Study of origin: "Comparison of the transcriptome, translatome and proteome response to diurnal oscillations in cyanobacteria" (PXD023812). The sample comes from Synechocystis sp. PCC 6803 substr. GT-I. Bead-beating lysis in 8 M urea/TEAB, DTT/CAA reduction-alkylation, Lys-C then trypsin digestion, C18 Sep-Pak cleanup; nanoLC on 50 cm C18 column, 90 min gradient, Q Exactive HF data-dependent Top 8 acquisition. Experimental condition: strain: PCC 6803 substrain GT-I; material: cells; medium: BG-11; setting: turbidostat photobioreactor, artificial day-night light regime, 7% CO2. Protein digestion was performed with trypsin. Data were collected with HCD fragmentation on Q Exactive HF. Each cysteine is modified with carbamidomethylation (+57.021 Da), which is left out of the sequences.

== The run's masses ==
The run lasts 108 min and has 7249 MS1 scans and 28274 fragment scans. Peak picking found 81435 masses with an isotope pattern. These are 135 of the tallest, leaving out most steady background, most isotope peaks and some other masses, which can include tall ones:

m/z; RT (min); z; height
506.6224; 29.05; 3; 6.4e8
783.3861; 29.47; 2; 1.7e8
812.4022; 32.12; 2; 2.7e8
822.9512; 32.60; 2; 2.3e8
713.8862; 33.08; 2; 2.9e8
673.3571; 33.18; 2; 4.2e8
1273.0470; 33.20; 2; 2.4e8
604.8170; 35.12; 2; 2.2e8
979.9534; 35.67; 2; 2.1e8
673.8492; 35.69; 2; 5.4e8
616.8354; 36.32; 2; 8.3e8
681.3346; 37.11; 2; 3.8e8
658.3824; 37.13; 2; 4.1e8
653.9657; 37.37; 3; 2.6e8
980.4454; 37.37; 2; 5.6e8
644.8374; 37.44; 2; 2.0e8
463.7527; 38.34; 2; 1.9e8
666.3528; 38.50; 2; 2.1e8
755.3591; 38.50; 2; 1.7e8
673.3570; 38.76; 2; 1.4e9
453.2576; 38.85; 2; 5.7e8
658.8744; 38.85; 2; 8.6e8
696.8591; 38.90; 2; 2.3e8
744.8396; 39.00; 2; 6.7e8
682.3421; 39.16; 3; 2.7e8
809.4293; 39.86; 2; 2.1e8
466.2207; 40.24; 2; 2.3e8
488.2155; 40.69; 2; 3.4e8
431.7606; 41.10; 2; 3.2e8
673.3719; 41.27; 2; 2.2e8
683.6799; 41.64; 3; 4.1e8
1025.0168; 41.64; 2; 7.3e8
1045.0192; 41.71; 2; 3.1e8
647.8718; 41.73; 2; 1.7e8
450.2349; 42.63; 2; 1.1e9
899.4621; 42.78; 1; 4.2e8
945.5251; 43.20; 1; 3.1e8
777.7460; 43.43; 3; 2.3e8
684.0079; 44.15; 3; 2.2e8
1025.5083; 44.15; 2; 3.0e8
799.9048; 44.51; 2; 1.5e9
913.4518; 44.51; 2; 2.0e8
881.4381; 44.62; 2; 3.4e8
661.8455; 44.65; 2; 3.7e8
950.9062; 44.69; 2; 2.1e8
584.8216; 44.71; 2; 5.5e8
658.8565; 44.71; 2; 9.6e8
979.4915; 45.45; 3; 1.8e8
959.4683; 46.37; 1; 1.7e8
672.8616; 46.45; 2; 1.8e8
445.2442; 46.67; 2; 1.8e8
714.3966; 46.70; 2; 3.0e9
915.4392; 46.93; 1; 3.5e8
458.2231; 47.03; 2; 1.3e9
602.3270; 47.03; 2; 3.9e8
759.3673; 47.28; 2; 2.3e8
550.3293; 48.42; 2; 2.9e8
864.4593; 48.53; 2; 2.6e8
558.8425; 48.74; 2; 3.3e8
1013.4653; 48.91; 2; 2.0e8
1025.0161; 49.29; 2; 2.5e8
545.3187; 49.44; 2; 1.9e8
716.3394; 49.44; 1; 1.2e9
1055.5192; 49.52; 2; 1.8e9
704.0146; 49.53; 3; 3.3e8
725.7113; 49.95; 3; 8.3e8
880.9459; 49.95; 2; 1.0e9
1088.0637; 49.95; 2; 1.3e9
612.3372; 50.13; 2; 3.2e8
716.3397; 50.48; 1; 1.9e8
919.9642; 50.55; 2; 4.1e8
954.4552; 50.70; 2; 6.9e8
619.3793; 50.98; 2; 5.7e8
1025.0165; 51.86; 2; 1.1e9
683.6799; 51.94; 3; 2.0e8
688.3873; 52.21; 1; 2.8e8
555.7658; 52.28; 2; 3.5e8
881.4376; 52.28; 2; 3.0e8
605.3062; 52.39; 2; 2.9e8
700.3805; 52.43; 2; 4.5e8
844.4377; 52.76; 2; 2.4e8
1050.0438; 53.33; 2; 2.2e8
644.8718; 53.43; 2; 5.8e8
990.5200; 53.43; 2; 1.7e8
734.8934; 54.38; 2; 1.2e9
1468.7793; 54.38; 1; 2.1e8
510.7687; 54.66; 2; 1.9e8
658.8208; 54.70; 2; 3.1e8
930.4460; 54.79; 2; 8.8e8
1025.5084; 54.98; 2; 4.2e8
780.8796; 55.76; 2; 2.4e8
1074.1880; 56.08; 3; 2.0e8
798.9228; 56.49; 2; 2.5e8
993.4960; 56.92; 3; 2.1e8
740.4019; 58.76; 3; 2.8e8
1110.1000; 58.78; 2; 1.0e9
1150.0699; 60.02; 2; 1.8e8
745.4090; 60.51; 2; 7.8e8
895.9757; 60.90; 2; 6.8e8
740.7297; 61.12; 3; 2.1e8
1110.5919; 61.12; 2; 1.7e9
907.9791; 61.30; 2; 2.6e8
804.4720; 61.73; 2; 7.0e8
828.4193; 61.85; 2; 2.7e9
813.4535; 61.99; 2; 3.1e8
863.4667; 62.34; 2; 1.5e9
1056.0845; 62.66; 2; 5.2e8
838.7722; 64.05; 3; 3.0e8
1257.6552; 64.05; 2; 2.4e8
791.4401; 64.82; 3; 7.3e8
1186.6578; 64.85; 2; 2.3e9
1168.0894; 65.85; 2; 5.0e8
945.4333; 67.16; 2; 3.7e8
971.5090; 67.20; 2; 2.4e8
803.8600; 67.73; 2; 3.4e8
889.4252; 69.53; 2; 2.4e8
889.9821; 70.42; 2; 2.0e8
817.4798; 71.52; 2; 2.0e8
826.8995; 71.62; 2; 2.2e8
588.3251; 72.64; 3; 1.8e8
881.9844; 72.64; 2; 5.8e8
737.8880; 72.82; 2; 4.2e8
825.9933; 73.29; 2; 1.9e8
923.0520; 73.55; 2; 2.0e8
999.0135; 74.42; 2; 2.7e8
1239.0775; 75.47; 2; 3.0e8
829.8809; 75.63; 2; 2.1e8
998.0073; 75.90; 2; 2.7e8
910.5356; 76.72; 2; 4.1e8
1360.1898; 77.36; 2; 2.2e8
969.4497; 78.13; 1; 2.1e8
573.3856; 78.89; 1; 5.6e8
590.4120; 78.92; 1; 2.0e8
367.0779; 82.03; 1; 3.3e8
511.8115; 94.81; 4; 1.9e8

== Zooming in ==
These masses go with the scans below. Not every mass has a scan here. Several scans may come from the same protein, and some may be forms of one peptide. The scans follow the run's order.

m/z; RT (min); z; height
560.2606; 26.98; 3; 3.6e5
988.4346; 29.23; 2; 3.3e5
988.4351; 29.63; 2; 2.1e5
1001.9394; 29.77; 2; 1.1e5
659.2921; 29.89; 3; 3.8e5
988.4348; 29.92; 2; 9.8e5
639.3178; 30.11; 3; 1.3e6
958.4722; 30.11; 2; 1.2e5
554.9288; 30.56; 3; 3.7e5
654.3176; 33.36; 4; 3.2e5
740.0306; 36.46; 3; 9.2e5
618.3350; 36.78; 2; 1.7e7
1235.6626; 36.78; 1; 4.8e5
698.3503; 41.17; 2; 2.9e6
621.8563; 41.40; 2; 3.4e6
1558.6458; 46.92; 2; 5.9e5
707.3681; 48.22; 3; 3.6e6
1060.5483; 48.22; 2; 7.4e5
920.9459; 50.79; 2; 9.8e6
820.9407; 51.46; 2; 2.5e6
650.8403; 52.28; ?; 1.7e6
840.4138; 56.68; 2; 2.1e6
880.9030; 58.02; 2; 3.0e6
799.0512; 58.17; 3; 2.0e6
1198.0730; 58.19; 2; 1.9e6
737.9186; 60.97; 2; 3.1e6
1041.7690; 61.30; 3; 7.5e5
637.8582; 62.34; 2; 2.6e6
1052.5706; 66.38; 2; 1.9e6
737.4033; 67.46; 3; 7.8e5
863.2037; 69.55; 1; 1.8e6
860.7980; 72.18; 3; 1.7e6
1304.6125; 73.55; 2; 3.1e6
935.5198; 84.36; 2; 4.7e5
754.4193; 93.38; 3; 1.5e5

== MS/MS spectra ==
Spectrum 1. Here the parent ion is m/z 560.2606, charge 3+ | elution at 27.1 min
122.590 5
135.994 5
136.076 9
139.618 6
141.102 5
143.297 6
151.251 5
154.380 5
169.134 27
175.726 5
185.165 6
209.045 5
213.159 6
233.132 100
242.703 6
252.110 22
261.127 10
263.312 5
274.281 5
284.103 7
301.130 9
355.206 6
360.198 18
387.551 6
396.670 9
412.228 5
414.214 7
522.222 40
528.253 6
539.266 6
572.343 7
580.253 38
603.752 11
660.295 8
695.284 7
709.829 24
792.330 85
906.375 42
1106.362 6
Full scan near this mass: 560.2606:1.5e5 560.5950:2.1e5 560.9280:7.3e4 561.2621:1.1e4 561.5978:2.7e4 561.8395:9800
What each peak is: 136.08 imm(Y), 185.17 int(IV-28), 213.16 int(IV), 233.13 a2, 252.11 int(HN), 261.13 b2, 301.13 int(YH), 360.20 b3, 396.67 y7^2, 414.21 int(IYH), 522.22 y9^2, 528.25 int(IYHN), 572.34 b5-64, 580.25 y5, 603.75 y10^2, 660.30 y11^2, 695.28 y6, 709.83 y12^2, 792.33 y7, 906.38 y8
Best candidate: M(+15.99)IVIYHNPDCGTSR
Confidence in the match: 99%
Protein: Arsenate reductase ArsI1 (arsI1, Q6ZEM6) (or a close relative)

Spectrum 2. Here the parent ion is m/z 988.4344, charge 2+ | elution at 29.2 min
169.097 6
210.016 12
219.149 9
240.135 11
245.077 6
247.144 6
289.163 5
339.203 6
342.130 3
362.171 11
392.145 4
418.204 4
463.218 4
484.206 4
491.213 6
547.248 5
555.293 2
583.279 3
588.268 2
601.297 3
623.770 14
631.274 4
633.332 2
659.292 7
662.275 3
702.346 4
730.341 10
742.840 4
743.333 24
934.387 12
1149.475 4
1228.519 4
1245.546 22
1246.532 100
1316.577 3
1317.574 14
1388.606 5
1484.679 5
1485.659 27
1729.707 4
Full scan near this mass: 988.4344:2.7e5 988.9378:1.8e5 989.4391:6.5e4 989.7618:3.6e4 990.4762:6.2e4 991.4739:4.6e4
What each peak is: 169.10 int(PA), 219.15 a2, 240.14 int(PAA), 245.08 int(DE), 247.14 b2, 289.16 y3, 342.13 int(DEP), 362.17 b3, 392.15 int(FDE), 418.20 y4, 463.22 a4, 491.21 b4, 547.25 y5, 588.27 b5, 623.77 y12^2, 662.28 y6, 702.35 a7, 730.34 b7, 743.33 y15^2, 934.39 y9, 1149.48 y11, 1228.52 y12-18, 1246.53 y12, 1317.57 y13, 1388.61 y14, 1485.66 y15
Best candidate: VFDEPAAPSQGSQN(+0.98)EEGGR
Confidence in the match: 98%
Protein: DNA-directed RNA polymerase subunit beta' (rpoC2, P73334)

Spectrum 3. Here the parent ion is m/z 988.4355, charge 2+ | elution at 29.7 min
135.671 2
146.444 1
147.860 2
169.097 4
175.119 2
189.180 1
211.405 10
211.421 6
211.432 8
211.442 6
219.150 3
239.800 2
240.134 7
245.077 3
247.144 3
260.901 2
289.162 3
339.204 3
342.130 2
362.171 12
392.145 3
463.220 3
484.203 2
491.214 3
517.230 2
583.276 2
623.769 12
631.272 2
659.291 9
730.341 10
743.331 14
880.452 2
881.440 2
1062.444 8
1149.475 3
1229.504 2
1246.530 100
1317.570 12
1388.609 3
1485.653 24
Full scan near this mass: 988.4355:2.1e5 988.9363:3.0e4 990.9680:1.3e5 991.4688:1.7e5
The same precursor as scan 2 and at about the same time. Recurring here: that scan's y3, y11, y12, y12^2, y13, y14, y15 and y15^2.
What each peak is: 169.10 int(PA), 175.12 y1, 219.15 a2, 240.13 int(PAA), 245.08 int(DE), 247.14 b2, 289.16 y3, 342.13 int(DEP), 362.17 b3, 392.15 int(FDE), 463.22 a4, 491.21 b4, 623.77 y12^2, 730.34 b7, 743.33 y15^2, 1062.44 y10, 1149.48 y11, 1229.50 y12-17, 1246.53 y12, 1317.57 y13, 1388.61 y14, 1485.65 y15
Best candidate: VFDEPAAPSQGSQN(+0.98)EEGGR
Confidence in the match: 70%
Next best: VFDEPAAPSQGSQ(+0.98)NEEGGR (confidence 15%); VFDEPAAPSQ(+0.98)GSQNEEGGR (confidence 15%)
Too few site-determining ions to place the modification firmly.
Protein: DNA-directed RNA polymerase subunit beta' (rpoC2, P73334)

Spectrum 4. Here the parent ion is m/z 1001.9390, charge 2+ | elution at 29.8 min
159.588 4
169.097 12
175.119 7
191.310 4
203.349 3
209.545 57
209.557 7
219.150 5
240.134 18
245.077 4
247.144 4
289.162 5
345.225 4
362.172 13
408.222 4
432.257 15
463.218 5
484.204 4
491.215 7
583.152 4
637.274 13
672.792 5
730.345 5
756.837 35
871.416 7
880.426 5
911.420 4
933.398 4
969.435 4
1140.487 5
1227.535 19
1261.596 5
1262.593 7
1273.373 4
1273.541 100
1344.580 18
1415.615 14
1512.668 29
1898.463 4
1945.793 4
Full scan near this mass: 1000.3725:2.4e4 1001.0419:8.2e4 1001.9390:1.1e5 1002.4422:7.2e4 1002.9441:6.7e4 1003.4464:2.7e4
Compared with scan 2, the neutral mass is about 27.01 Da heavier. The peaks in common include scan 2's b2, b3, b4, b7 and y3. Moved by the same mass, divided by the ion's charge: scan 2's y12 to 1273.54, y12^2 to 637.27, y13 to 1344.58, y14 to 1415.62, y15 to 1512.67.
What each peak is: 169.10 int(PA), 175.12 y1, 219.15 a2, 240.13 int(PAA), 245.08 int(DE), 247.14 b2, 289.16 y3, 362.17 b3, 463.22 a4, 491.22 b4, 637.27 y12^2, 672.79 y13^2, 730.35 b7, 756.84 y15^2, 933.40 y9, 1273.54 y12, 1344.58 y13, 1415.62 y14, 1512.67 y15
Best candidate: VFDEPAAPS(+27.99)QGSQNEEGGR
Confidence in the match: 80%
Next best: VFDEPAAPSQGS(+27.99)QNEEGGR (confidence 5%)
Too few site-determining ions to place the modification firmly.
Protein: DNA-directed RNA polymerase subunit beta' (rpoC2, P73334)

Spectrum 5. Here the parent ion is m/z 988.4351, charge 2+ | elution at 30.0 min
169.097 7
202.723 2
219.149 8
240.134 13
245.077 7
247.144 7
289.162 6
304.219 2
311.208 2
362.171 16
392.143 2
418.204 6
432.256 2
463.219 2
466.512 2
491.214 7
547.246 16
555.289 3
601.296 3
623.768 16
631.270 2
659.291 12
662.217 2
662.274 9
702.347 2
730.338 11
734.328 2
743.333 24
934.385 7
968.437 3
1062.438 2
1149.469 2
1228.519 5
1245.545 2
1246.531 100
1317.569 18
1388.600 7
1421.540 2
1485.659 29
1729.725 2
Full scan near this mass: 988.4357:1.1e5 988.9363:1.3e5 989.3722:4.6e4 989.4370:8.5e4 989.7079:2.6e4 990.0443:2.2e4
The same precursor as scan 2. Shared peaks include that scan's y9, y11, y12, y12^2, y13, y14, y15 and y15^2.
What each peak is: 169.10 int(PA), 219.15 a2, 240.13 int(PAA), 245.08 int(DE), 247.14 b2, 289.16 y3, 362.17 b3, 392.14 int(FDE), 418.20 y4, 463.22 a4, 491.21 b4, 547.25 y5, 623.77 y12^2, 662.27 y6, 702.35 a7, 730.34 b7, 734.33 y15-18^2, 743.33 y15^2, 934.39 y9, 1062.44 y10, 1149.47 y11, 1228.52 y12-18, 1246.53 y12, 1317.57 y13, 1388.60 y14, 1485.66 y15, 1729.73 y17
Best candidate: VFDEPAAPSQGSQN(+0.98)EEGGR
Confidence in the match: 99%
Protein: DNA-directed RNA polymerase subunit beta' (rpoC2, P73334)

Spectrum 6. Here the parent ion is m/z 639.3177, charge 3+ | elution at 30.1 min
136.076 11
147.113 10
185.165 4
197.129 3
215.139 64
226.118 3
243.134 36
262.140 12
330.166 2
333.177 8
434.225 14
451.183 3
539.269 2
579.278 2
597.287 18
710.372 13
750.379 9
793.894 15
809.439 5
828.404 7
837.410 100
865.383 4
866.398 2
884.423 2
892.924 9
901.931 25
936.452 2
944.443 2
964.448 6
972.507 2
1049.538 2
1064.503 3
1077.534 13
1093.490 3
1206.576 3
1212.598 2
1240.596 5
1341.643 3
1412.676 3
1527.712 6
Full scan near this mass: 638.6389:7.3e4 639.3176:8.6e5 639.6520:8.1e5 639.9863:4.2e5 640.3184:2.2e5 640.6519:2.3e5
What each peak is: 136.08 imm(Y), 147.11 y1, 215.14 a2, 243.13 b2, 262.14 y2, 330.17 b3, 333.18 y3, 434.23 y4, 451.18 int(YTAD), 579.28 y5-18, 597.29 y5, 710.37 y6, 750.38 y13^2, 793.89 y14^2, 809.44 y7, 828.40 y15-18^2, 837.41 y15^2, 892.92 y16-18^2, 901.93 y16^2, 944.44 b9, 972.51 y8, 1206.58 b11
Best candidate: LESSGGREQYVIYTADK
Confidence in the match: 99%
Protein: DNA-directed RNA polymerase subunit beta' (rpoC2, P73334)

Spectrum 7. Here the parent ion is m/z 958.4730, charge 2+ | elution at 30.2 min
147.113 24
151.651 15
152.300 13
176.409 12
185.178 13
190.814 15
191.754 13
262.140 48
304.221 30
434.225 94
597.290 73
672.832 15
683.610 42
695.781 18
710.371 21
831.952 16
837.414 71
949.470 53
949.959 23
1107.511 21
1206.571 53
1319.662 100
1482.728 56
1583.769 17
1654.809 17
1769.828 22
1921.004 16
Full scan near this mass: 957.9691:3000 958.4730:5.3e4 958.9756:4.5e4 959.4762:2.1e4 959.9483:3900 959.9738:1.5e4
The same neutral mass as scan 6, in a different charge state and at about the same time. Recurring here: scan 6's b11, y1, y2, y4, y5, y6 and y15^2.
What each peak is: 147.11 y1, 262.14 y2, 434.23 y4, 597.29 y5, 710.37 y6, 837.41 y15^2, 949.47 parent-18^2, 949.96 parent-17^2, 1107.51 b10, 1206.57 b11, 1319.66 b12, 1482.73 b13, 1583.77 b14, 1654.81 b15, 1769.83 b16
Best candidate: LESSGGREQYVIYTADK
Confidence in the match: 99%
Protein: DNA-directed RNA polymerase subunit beta' (rpoC2, P73334)

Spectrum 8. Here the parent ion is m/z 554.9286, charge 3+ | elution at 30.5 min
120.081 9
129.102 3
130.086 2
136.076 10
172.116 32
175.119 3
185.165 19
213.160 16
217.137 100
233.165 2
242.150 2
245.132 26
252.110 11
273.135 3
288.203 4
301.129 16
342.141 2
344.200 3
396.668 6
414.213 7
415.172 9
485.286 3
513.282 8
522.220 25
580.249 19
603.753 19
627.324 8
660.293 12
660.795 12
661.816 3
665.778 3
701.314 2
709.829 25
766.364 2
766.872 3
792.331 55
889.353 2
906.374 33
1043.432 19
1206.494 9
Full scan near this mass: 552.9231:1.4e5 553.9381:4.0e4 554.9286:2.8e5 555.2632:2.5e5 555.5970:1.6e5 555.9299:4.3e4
Against scan 1, the neutral mass is about 16.00 Da lighter. The peaks in common include that scan's y5, y7, y7^2, y8, y9^2, y10^2, y11^2 and y12^2. Shifted by that mass: that scan's b2 to 245.13, b3 to 344.20.
What each peak is: 136.08 imm(Y), 175.12 y1, 185.17 int(IV-28), 213.16 int(IV), 217.14 a2, 245.13 b2, 252.11 int(HN), 273.14 int(YH-28), 301.13 int(YH), 344.20 b3, 396.67 y7^2, 414.21 int(IYH), 415.17 int(YHN), 513.28 int(VIYH), 522.22 y9^2, 580.25 y5, 603.75 y10^2, 660.29 y11^2, 660.80 y11^2 M+1, 701.31 b12^2, 709.83 y12^2, 766.36 y13^2, 766.87 y13^2 M+1, 792.33 y7, 889.35 y8-17, 906.37 y8, 1043.43 y9, 1206.49 y10
Best candidate: MIVIYHNPDCGTSR
Confidence in the match: 99%
Protein: Arsenate reductase ArsI1 (arsI1, Q6ZEM6) (or a close relative)

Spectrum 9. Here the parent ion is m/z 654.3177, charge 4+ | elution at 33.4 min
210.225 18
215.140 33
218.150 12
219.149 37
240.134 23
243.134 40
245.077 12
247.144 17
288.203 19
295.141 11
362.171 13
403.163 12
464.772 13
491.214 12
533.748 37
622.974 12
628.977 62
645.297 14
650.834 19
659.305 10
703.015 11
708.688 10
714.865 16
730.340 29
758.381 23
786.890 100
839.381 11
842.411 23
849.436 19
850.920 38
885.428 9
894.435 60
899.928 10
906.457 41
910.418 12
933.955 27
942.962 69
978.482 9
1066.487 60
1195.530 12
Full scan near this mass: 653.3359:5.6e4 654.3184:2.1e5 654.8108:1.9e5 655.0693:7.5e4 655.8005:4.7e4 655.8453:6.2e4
Relative to scan 5, this peptide measures about 638.39 Da heavier. Recurring here: scan 5's b2, b3, b4 and b7. Moved by the same mass, divided by the ion's charge: that scan's y12^2 to 942.96 (y17^2 here).
What each peak is: 215.14 int(IE-28), 219.15 a2, 240.13 int(PAA), 243.13 int(IE), 245.08 int(DE), 247.14 b2, 288.20 y2, 362.17 b3, 464.77 y8^2, 491.21 b4, 628.98 y17^3, 650.83 y11^2, 659.31 b6, 708.69 y20^3, 714.87 y12^2, 730.34 b7, 758.38 y13^2, 786.89 y14^2, 842.41 y15-17^2, 850.92 y15^2, 885.43 y16-18^2, 894.44 y16^2, 933.96 y17-18^2, 942.96 y17^2, 978.48 y18^2
Best candidate: VFDEPAAPSQGSQNEEGGRQIELR
Confidence in the match: 99%
Protein: DNA-directed RNA polymerase subunit beta' (rpoC2, P73334)

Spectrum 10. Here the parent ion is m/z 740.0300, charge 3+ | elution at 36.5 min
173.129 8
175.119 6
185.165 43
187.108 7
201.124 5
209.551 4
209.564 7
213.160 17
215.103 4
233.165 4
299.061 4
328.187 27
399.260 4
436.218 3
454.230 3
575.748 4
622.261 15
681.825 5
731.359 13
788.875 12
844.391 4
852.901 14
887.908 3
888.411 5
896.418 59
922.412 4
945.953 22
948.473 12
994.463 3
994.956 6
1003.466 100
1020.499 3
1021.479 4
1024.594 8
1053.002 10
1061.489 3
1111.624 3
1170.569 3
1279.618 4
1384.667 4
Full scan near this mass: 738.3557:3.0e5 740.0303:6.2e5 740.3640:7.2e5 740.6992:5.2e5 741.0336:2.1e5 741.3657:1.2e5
What each peak is: 175.12 y1, 185.17 a2, 187.11 int(VS), 213.16 b2, 215.10 int(VD), 328.19 b3, 575.75 y9^2, 622.26 y5, 681.83 y11^2, 731.36 y12^2, 788.88 y13^2, 844.39 y14-17^2, 852.90 y14^2, 887.91 y15-17^2, 888.41 y15-17^2 M+1, 896.42 y15^2, 945.95 y16^2, 994.46 y17-18^2, 994.96 y17-17^2, 1003.47 y17^2, 1053.00 y18^2
Best candidate: LVDVSQDVIVREQDCGTER
Confidence in the match: 99%
Protein: DNA-directed RNA polymerase subunit beta' (rpoC2, P73334)

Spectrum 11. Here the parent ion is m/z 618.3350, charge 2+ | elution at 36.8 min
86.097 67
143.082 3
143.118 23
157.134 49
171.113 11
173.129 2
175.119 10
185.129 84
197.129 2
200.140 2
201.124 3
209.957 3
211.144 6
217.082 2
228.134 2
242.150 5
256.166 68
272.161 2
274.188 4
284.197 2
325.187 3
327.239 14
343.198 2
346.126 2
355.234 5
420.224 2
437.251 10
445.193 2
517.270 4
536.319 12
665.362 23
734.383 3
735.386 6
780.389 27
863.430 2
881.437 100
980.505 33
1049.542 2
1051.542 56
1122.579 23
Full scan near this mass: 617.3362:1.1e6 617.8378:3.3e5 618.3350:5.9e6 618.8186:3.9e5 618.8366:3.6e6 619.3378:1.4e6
What each peak is: 86.10 imm(L/I), 143.08 int(AA), 143.12 int(AV-28), 157.13 a2, 171.11 int(AV), 173.13 int(VT-28), 175.12 y1, 185.13 b2, 201.12 int(VT), 217.08 int(TD), 242.15 int(AAV), 256.17 b3, 272.16 int(AVT), 274.19 y2, 327.24 a4, 343.20 int(AAVT), 346.13 int(TDE), 355.23 b4, 420.22 y3-17, 437.25 y3, 445.19 int(VTDE), 517.27 y9-18^2, 536.32 y4, 665.36 y5, 780.39 y6, 863.43 y7-18, 881.44 y7, 980.51 y8, 1051.54 y9, 1122.58 y10
Best candidate: IAAVTDEVYVR
Confidence in the match: 99%
Protein: DNA-directed RNA polymerase subunit beta' (rpoC2, P73334)

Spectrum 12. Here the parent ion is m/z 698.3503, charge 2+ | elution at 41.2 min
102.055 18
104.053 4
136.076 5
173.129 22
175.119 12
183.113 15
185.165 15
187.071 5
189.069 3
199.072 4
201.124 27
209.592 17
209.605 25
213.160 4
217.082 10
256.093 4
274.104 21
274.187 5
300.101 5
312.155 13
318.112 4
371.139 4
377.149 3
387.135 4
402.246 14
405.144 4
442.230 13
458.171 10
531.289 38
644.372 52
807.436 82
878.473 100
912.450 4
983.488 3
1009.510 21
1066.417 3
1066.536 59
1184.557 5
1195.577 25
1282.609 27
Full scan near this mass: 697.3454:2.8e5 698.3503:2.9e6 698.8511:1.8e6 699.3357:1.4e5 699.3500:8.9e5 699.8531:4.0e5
What each peak is: 102.06 imm(E), 104.05 imm(M), 136.08 imm(Y), 173.13 a2, 175.12 y1, 183.11 b2-18, 187.07 int(EG), 189.07 int(GM), 199.07 int(SE-18), 201.12 b2, 217.08 int(SE), 256.09 int(SEG-18), 274.10 int(SEG), 274.19 y2, 300.10 int(EGM-18), 312.16 b3-18, 318.11 int(EGM), 402.25 y3, 405.14 int(SEGM), 531.29 y4, 644.37 y5, 807.44 y6, 878.47 y7, 1009.51 y8, 1066.54 y9, 1195.58 y10, 1282.61 y11
Best candidate: LSEGMAYIEQVR
Confidence in the match: 99%
Protein: Ssr6048 protein (ssr6048, Q6YRV6)

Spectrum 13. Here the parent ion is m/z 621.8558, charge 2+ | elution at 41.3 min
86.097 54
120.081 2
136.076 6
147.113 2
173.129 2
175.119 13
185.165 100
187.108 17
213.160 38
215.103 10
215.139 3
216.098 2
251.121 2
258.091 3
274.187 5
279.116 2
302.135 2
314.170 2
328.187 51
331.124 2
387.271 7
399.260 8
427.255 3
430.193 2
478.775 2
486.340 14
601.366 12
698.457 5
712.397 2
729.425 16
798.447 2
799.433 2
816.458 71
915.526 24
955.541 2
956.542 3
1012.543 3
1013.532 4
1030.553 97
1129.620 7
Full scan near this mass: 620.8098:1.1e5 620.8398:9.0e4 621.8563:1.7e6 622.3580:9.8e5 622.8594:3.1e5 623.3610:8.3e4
Compared with scan 10, this peptide measures about 975.37 Da lighter. The peaks in common include that scan's b2, b3 and y1.
What each peak is: 86.10 imm(L/I), 175.12 y1, 185.17 a2, 187.11 int(VS), 213.16 b2, 215.10 int(VD), 216.10 int(SQ), 274.19 y2, 302.14 int(DVS), 314.17 int(VDV), 328.19 b3, 331.12 int(SQD), 387.27 y3, 399.26 a4, 427.26 b4, 430.19 int(DVSQ), 486.34 y4, 601.37 y5, 712.40 y6-17, 729.43 y6, 798.45 y7-18, 799.43 y7-17, 816.46 y7, 915.53 y8, 1012.54 y9-18, 1013.53 y9-17, 1030.55 y9, 1129.62 y10
Best candidate: LVDVSQDVIVR
Confidence in the match: 99%
Protein: DNA-directed RNA polymerase subunit beta' (rpoC2, P73334)

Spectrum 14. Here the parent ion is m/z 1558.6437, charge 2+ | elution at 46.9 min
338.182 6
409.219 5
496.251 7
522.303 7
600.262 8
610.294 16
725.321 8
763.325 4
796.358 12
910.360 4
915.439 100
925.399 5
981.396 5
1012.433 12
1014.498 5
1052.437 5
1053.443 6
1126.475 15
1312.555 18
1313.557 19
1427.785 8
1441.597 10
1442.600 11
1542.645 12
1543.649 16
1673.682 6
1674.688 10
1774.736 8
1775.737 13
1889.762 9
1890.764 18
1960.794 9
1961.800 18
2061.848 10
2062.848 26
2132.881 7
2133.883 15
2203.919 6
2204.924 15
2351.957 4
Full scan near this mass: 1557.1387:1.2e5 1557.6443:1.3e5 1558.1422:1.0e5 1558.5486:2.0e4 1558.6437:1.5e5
What each peak is: 338.18 y2, 409.22 y3, 496.25 y4, 600.26 b7, 610.29 y5, 725.32 y6, 763.33 b8, 796.36 y7, 910.36 b9, 925.40 y8, 981.40 b10, 1012.43 y9, 1052.44 b11, 1053.44 b11 M+1, 1126.48 y10, 1312.56 y11, 1313.56 y11 M+1, 1441.60 y12, 1442.60 y12 M+1, 1542.65 y13, 1543.65 y13 M+1, 1673.68 y14, 1674.69 y14 M+1, 1774.74 y15, 1775.74 y15 M+1, 1889.76 y16, 1890.76 y16 M+1, 1960.79 y17, 1961.80 y17 M+1, 2061.85 y18, 2062.85 y18 M+1, 2132.88 y19, 2133.88 y19 M+1, 2203.92 y20, 2204.92 y20 M+1
Best candidate: VGEAGADYM(+15.99)AATADTMTEWNSEADNSAYR as its M+3 isotope
Confidence in the match: 99%
Protein: Ssl2245 protein (ssl2245, P73489)

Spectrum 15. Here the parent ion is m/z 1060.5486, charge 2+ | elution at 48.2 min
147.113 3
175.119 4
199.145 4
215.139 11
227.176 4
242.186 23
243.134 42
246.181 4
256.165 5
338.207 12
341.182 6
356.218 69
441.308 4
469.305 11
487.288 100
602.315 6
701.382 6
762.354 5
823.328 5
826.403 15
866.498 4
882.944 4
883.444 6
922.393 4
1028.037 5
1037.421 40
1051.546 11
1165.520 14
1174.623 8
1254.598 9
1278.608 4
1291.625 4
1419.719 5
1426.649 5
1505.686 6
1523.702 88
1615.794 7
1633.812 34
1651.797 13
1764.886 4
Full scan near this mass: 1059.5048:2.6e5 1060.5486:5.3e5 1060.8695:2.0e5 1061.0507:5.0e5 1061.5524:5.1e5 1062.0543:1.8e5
What each peak is: 147.11 y1, 215.14 a2, 227.18 int(II), 242.19 int(IK), 243.13 b2, 246.18 y2, 338.21 b3-18, 341.18 int(PGSV), 356.22 b3, 441.31 a4, 469.31 b4, 487.29 y5, 602.32 y6, 701.38 y7, 762.35 y14^2, 826.40 y15^2, 866.50 b8, 882.94 y16^2, 883.44 y16^2 M+1, 1051.55 parent-18^2, 1254.60 y11, 1419.72 b12, 1426.65 y13, 1505.69 y14-18, 1523.70 y14, 1615.79 b14-18, 1633.81 b14, 1651.80 y15, 1764.89 y16
Best candidate: EIIIKPGDFYQDVDPGSVK
Confidence in the match: 99%
Protein: DNA-directed RNA polymerase subunit beta' (rpoC2, P73334)

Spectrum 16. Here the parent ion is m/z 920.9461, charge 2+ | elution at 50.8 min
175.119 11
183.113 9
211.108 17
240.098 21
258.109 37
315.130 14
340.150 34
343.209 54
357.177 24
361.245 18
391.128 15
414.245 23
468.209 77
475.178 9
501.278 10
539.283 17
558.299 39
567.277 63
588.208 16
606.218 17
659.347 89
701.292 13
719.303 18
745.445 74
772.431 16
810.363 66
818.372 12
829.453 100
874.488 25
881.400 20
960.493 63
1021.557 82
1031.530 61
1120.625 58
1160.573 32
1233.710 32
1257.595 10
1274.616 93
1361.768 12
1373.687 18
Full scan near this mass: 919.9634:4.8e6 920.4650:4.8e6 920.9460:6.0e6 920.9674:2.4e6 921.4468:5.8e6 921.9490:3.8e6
What each peak is: 175.12 y1, 183.11 a2, 211.11 b2, 240.10 int(EQ-18), 258.11 int(EQ), 315.13 int(NEA), 340.15 b3, 343.21 y3, 357.18 int(VEQ), 414.25 y4, 468.21 b4, 501.28 y5, 539.28 a5, 558.30 y6, 567.28 b5, 659.35 y7, 772.43 y8, 810.36 b7, 829.45 y9, 881.40 b8, 960.49 y10, 1031.53 y11, 1160.57 y12, 1257.60 y13-17, 1274.62 y13, 1373.69 y14
Best candidate: (-17.03)-QVEQVNEAMGITGSAPAR
Confidence in the match: 99%
Protein: DNA-directed RNA polymerase subunit beta' (rpoC2, P73334)
Further peaks fit a co-eluting peptide: MGSDSGALVFEPSTVTIK [z=2] - 361.25 y3, 391.13 b4, 606.22 b7, 719.30 b8, 745.45 y7, 818.37 b9, 874.49 y8, 1021.56 y9, 1120.63 y10, 1233.71 y11, 1361.77 y13

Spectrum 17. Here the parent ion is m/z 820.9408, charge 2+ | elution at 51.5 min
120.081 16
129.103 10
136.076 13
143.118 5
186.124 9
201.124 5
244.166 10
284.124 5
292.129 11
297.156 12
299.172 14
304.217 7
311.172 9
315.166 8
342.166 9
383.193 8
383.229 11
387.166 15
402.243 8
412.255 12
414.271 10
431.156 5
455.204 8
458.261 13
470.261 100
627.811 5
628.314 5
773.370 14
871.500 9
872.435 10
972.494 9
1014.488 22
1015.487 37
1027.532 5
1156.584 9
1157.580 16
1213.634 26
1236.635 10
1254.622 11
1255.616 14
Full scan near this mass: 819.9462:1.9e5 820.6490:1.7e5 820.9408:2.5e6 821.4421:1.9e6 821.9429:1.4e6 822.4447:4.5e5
What each peak is: 129.10 y1-18, 297.16 b4-18, 315.17 b4, 470.26 y4, 1027.53 y9, 1213.63 y11
Best candidate: AGVSISVDDLTIPPEK
Confidence in the match: 90%
Protein: DNA-directed RNA polymerase subunit beta' (rpoC2, P73334)

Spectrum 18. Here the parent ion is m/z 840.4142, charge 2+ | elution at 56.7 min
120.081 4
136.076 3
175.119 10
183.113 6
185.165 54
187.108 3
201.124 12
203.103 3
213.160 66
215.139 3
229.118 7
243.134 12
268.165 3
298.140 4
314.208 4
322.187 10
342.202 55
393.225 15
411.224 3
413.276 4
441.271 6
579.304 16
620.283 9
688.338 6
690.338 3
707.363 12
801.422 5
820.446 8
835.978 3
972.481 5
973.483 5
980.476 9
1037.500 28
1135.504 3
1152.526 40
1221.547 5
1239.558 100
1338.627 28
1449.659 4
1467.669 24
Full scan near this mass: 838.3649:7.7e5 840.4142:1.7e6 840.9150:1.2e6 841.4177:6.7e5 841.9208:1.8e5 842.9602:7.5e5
What each peak is: 120.08 imm(F), 175.12 y1, 185.17 a2, 187.11 int(VS), 201.12 int(EV-28), 213.16 b2, 215.14 int(LE-28), 229.12 int(EV), 243.13 int(LE), 314.21 a3, 322.19 y2, 342.20 b3, 393.23 y3, 413.28 a4, 441.27 b4, 579.30 y4, 620.28 y10^2, 690.34 y5-17, 707.36 y5, 820.45 y6, 980.48 y7, 1037.50 y8, 1135.50 y9-17, 1152.53 y9, 1221.55 y10-18, 1239.56 y10, 1338.63 y11, 1449.66 y12-18, 1467.67 y12
Best candidate: VLEVSN(+0.98)GCLQWAFR
Confidence in the match: 99%
Protein: Slr0023 protein (slr0023, Q55441)

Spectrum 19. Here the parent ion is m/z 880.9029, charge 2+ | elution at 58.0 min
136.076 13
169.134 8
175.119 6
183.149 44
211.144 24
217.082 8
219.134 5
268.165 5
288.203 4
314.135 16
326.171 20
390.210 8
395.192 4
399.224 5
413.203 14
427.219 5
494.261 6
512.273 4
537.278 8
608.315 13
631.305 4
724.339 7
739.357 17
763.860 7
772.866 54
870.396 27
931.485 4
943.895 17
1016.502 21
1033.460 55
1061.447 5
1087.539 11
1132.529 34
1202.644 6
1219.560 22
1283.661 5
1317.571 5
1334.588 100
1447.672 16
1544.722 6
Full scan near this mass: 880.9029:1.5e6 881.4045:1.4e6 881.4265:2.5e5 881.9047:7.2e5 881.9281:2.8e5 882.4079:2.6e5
What each peak is: 136.08 imm(Y), 175.12 y1, 183.15 int(PL-28), 211.14 int(PL), 217.08 b2, 314.14 b3, 326.17 int(DPL), 390.21 y4, 399.22 a4, 413.20 int(PLN(+0.98)S), 427.22 b4, 512.27 int(PLN(+0.98)SV), 537.28 y5, 608.32 y6, 724.34 y13^2, 739.36 y7, 763.86 y14-18^2, 772.87 y14^2, 870.40 y8, 1033.46 y9, 1132.53 y10, 1219.56 y11, 1317.57 y12-17, 1334.59 y12, 1447.67 y13, 1544.72 y14
Best candidate: TDPLN(+0.98)SVYMMAFSGAR
Confidence in the match: 99%
Protein: DNA-directed RNA polymerase subunit beta' (rpoC2, P73334)

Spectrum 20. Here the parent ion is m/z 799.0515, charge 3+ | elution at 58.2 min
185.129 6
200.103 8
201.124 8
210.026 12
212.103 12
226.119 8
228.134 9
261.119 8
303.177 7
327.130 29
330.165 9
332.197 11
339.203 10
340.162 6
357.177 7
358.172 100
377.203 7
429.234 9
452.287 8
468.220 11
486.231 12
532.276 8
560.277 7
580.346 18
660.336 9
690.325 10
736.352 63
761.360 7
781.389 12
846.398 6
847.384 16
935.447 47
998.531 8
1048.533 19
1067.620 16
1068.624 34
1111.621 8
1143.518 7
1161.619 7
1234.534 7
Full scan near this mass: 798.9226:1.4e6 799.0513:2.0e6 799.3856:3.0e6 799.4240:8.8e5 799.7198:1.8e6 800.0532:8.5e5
What each peak is: 228.13 b2, 357.18 b3, 377.20 y3, 486.23 b4-18, 690.33 b5, 736.35 y6, 761.36 b6, 846.40 y7-18, 847.38 y7-17, 935.45 y8, 1048.53 y9, 1161.62 y10, 1234.53 b10
Best candidate: LNEFWAQQGCLIAQPFDTEK
Confidence in the match: 90%
Protein: Glycine--tRNA ligase alpha subunit (glyQ, Q55716)

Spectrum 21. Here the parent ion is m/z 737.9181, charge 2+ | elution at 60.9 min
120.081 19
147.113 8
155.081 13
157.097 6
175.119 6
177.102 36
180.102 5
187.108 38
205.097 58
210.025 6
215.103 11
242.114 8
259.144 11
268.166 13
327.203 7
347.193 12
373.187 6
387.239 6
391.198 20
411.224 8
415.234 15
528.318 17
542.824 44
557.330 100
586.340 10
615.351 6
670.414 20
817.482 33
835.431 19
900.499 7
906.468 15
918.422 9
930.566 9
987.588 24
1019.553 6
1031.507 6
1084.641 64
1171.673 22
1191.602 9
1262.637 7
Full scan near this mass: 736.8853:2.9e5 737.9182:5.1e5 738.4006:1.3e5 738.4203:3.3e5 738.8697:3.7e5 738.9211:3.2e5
What each peak is: 120.08 imm(F), 147.11 y1, 155.08 int(PG), 177.10 a2, 187.11 int(VS), 205.10 b2, 242.11 int(SPG), 268.17 int(PGL), 347.19 y3, 373.19 b4-18, 391.20 b4, 411.22 int(PIAE), 415.23 int(PGLF), 528.32 int(PGLFI), 542.82 y10^2, 557.33 y5, 586.34 y11^2, 670.41 y6, 817.48 y7, 900.50 b9-18, 930.57 y8, 987.59 y9, 1084.64 y10, 1171.67 y11
Best candidate: GFVSPGLFIPIAEK
Confidence in the match: 99%
Protein: Regulatory components of sensory transduction system (slr1588, Q79EE5)
Further peaks fit a co-eluting peptide: DVAGDLAGEVLFDR [z=2] - 175.12 y1, 215.10 b2, 835.43 y7, 906.47 y8, 1019.55 y9, 1191.60 y11, 1262.64 y12

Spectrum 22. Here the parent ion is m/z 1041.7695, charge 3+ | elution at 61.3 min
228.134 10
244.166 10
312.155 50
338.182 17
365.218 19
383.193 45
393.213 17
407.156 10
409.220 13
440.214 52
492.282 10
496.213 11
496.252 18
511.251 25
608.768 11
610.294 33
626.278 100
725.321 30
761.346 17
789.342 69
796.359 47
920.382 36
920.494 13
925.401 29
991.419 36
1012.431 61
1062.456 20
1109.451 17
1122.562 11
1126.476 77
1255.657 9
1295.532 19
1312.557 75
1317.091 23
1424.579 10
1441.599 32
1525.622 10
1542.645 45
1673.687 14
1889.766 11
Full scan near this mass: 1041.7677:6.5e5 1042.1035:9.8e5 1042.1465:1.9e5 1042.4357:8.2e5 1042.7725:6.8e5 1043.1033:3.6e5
What each peak is: 312.16 b3, 338.18 y2, 383.19 b4, 407.16 int(GADY), 409.22 y3, 440.21 b5, 496.25 y4, 511.25 b6, 610.29 y5, 626.28 b7, 725.32 y6, 761.35 a8, 789.34 b8, 796.36 y7, 920.38 b9, 925.40 y8, 991.42 b10, 1012.43 y9, 1062.46 b11, 1109.45 y10-17, 1126.48 y10, 1295.53 y11-17, 1312.56 y11, 1424.58 y12-17, 1441.60 y12, 1525.62 y13-17, 1542.65 y13, 1673.69 y14, 1889.77 y16
Best candidate: (+26.02)-VGEAGADYMAATADTMTEWNSEADNSAYR
Confidence in the match: 90%
Protein: Ssl2245 protein (ssl2245, P73489)

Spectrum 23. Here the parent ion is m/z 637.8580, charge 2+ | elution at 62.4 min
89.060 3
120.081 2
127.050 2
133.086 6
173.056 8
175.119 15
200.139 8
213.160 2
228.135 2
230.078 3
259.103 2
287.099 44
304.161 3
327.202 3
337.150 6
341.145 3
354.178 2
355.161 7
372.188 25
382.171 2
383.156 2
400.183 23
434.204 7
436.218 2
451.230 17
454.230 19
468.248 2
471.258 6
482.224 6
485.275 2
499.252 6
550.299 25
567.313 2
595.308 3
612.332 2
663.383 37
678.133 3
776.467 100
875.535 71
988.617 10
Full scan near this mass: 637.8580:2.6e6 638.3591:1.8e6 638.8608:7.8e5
What each peak is: 120.08 imm(F), 173.06 b2, 175.12 y1, 200.14 int(NL-28), 213.16 int(LV), 228.14 int(NL), 230.08 int(DN), 259.10 a3, 287.10 b3, 304.16 y2, 327.20 int(NLV), 372.19 a4, 382.17 b4-18, 383.16 b4-17, 400.18 b4, 434.20 y3-17, 451.23 y3, 471.26 a5, 482.22 b5-17, 499.25 b5, 550.30 y4, 595.31 b6-17, 612.33 b6, 663.38 y5, 776.47 y6, 875.54 y7, 988.62 y8
Best candidate: GDNLVLLVFER
Confidence in the match: 99%
Protein: DNA-directed RNA polymerase subunit beta' (rpoC2, P73334)

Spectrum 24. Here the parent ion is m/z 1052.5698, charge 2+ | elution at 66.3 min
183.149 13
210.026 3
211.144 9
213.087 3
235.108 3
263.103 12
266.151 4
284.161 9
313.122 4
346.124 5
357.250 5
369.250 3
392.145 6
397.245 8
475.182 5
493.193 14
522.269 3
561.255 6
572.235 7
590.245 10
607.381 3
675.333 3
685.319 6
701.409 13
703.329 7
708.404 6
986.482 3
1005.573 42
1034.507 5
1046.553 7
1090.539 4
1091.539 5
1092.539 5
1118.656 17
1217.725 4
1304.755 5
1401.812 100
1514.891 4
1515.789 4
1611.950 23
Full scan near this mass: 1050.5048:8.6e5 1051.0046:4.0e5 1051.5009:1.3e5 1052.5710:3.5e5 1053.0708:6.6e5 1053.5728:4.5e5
What each peak is: 183.15 int(PI-28), 211.14 int(PI), 235.11 a2, 263.10 b2, 266.15 int(PSV-18), 284.16 int(PSV), 346.12 int(DET), 392.15 b3, 397.25 int(IPSV), 475.18 b4-18, 493.19 b4, 572.24 b5-18, 590.25 b5, 607.38 int(PIPSVL), 675.33 a6, 685.32 b6-18, 701.41 y13^2, 703.33 b6, 708.40 y6, 986.48 b9, 1005.57 y9, 1118.66 y10, 1217.73 y11, 1304.76 y12, 1401.81 y13, 1514.89 y14, 1611.95 y15
Best candidate: FDETPIPSVLPTVGYISLR
Confidence in the match: 99%
Protein: Slr0658 protein (slr0658, P74570)

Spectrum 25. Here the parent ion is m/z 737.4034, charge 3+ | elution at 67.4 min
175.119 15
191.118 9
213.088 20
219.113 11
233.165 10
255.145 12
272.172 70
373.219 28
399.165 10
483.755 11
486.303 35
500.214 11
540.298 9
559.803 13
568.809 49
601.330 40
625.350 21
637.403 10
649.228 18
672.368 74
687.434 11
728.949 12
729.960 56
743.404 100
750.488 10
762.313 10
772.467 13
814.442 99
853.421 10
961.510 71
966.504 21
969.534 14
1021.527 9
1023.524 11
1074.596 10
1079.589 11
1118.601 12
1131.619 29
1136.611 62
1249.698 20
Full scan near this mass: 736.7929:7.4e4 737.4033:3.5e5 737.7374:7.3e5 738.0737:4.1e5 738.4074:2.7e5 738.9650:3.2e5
What each peak is: 175.12 y1, 191.12 int(FA-28), 213.09 b2, 219.11 int(FA), 255.15 y2-17, 272.17 y2, 373.22 y3, 399.17 b3, 483.76 b8^2, 486.30 y4, 500.21 b4, 540.30 b9^2, 559.80 b10-18^2, 568.81 b10^2, 601.33 y5, 625.35 b11^2, 672.37 y6, 743.40 y7, 814.44 y8, 853.42 b7, 961.51 y9, 966.50 b8, 1074.60 y10, 1079.59 b9, 1118.60 b10-18, 1131.62 y11, 1136.61 b10, 1249.70 b11
Best candidate: (+26.02)-EGWTKPQLLGLFAAADLTPR
Confidence in the match: 80%
Protein: Arsenate reductase ArsI1 (arsI1, Q6ZEM6) (or a close relative), if the peptide is right

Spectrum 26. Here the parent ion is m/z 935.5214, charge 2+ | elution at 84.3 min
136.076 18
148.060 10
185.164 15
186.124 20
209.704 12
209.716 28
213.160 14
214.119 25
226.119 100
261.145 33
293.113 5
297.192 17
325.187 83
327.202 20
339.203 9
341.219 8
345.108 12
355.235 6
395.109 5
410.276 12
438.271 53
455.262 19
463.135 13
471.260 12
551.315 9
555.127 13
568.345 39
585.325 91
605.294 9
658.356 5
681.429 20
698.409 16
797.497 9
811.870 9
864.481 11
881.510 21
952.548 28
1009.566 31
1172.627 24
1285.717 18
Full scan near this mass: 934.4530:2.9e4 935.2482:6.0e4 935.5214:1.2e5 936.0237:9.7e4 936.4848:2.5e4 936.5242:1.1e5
What each peak is: 136.08 imm(Y), 148.06 y1, 185.16 int(VL-28), 186.12 a2, 213.16 int(VL), 214.12 b2, 226.12 int(PQ), 261.15 y2, 325.19 int(PQV), 327.20 b3, 339.20 int(LPQ), 341.22 int(VLQ), 355.24 int(LQL), 438.27 int(LPQV), 455.26 b4, 551.32 b5-17, 568.35 b5, 585.33 y5, 681.43 b6, 698.41 y6, 864.48 b8-17, 881.51 b8, 952.55 b9, 1009.57 b10, 1172.63 b11, 1285.72 b12
Best candidate: NVLQLIEAAGYLPQVIE
Confidence in the match: 99%
Protein: Arsenate reductase ArsI1 (arsI1, Q6ZEM6) (or a close relative)

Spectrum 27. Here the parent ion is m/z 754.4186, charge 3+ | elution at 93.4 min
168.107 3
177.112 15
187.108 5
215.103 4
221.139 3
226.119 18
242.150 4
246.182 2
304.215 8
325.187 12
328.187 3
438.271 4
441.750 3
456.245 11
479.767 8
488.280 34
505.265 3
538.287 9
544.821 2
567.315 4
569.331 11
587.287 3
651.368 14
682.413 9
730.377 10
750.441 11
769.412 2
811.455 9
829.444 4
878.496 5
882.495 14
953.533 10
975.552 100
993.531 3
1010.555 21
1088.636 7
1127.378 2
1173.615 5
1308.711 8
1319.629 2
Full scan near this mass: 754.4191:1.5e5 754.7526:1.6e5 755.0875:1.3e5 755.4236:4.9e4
What each peak is: 187.11 a2, 215.10 b2, 226.12 int(PQ), 242.15 int(LQ), 246.18 y2, 325.19 int(PQV), 328.19 b3, 438.27 int(LPQV), 456.25 b4, 479.77 y8-17^2, 488.28 y8^2, 505.27 int(VIEY), 538.29 y4, 544.82 y9^2, 567.32 int(PQVIE), 569.33 b5, 651.37 y5, 682.41 b6, 730.38 int(PQVIEY), 750.44 y6, 811.46 b7, 878.50 y7, 882.50 b8, 953.53 b9, 975.55 y8, 993.53 b10-17, 1010.56 b10, 1088.64 y9, 1173.62 b11, 1308.71 y11
Best candidate: N(+0.98)VLQLIEAAGYLPQVIEYVK
Confidence in the match: 98%
Protein: Arsenate reductase ArsI1 (arsI1, Q6ZEM6) (or a close relative)

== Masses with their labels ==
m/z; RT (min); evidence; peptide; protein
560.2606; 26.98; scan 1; M(+15.99)IVIYHNPDCGTSR; arsI1 (or a close relative)
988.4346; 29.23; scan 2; VFDEPAAPSQGSQN(+0.98)EEGGR; rpoC2
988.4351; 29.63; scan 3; VFDEPAAPSQGSQN(+0.98)EEGGR (site uncertain); rpoC2
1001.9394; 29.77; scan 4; VFDEPAAPS(+27.99)QGSQNEEGGR (site uncertain); rpoC2
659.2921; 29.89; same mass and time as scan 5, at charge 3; VFDEPAAPSQGSQN(+0.98)EEGGR; rpoC2
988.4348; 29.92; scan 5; VFDEPAAPSQGSQN(+0.98)EEGGR; rpoC2
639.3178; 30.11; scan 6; LESSGGREQYVIYTADK; rpoC2
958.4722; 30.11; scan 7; LESSGGREQYVIYTADK; rpoC2
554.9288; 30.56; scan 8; MIVIYHNPDCGTSR; arsI1 (or a close relative)
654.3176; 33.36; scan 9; VFDEPAAPSQGSQNEEGGRQIELR; rpoC2
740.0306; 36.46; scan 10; LVDVSQDVIVREQDCGTER; rpoC2
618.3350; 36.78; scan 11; IAAVTDEVYVR; rpoC2
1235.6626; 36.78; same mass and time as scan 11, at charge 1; IAAVTDEVYVR; rpoC2
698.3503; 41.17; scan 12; LSEGMAYIEQVR; Ssr6048 protein (Q6YRV6)
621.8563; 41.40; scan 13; LVDVSQDVIVR; rpoC2
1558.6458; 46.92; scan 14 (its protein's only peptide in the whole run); VGEAGADYM(+15.99)AATADTMTEWNSEADNSAYR as its M+3 isotope; Ssl2245 protein (P73489) (rests on one peptide)
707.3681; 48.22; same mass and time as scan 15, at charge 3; EIIIKPGDFYQDVDPGSVK; rpoC2
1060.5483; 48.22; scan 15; EIIIKPGDFYQDVDPGSVK; rpoC2
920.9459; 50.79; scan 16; (-17.03)-QVEQVNEAMGITGSAPAR; rpoC2
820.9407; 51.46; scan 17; AGVSISVDDLTIPPEK; rpoC2
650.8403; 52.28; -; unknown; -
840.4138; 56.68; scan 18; VLEVSN(+0.98)GCLQWAFR; Slr0023 protein (Q55441)
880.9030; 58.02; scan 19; TDPLN(+0.98)SVYMMAFSGAR; rpoC2
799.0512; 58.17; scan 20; LNEFWAQQGCLIAQPFDTEK; glyQ
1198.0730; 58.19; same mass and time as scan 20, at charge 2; LNEFWAQQGCLIAQPFDTEK; glyQ
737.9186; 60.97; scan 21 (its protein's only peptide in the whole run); GFVSPGLFIPIAEK; Regulatory components of sensory transduction system (Q79EE5) (rests on one peptide)
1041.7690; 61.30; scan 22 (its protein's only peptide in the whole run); (+26.02)-VGEAGADYMAATADTMTEWNSEADNSAYR; Ssl2245 protein (P73489) (rests on one peptide)
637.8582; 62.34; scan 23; GDNLVLLVFER; rpoC2
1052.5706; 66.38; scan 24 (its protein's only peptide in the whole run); FDETPIPSVLPTVGYISLR; Slr0658 protein (P74570) (rests on one peptide)
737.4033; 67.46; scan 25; (+26.02)-EGWTKPQLLGLFAAADLTPR (uncertain); arsI1 (or a close relative), if the peptide is right
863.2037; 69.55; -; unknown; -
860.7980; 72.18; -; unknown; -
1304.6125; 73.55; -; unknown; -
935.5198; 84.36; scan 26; NVLQLIEAAGYLPQVIE; arsI1 (or a close relative)
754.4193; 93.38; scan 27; N(+0.98)VLQLIEAAGYLPQVIEYVK; arsI1 (or a close relative)

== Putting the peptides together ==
- Scans 1, 8, 26 and 27: 3 peptides of Arsenate reductase ArsI1 (arsI1, Q6ZEM6). These scans cover residues 5-38 of its 144 residues. Each could also come from a close relative. Scan 25 may belong here too.
- Scans 2, 3, 4, 5, 6, 7, 9, 10, 11, 13, 15, 16, 17, 19 and 23: 11 peptides of DNA-directed RNA polymerase subunit beta' (rpoC2, P73334). These scans cover residues 47-62, 116-131, 200-218, 271-281, 540-556, 669-687, 733-756, 963-973 and 1144-1161 of its 1317 residues.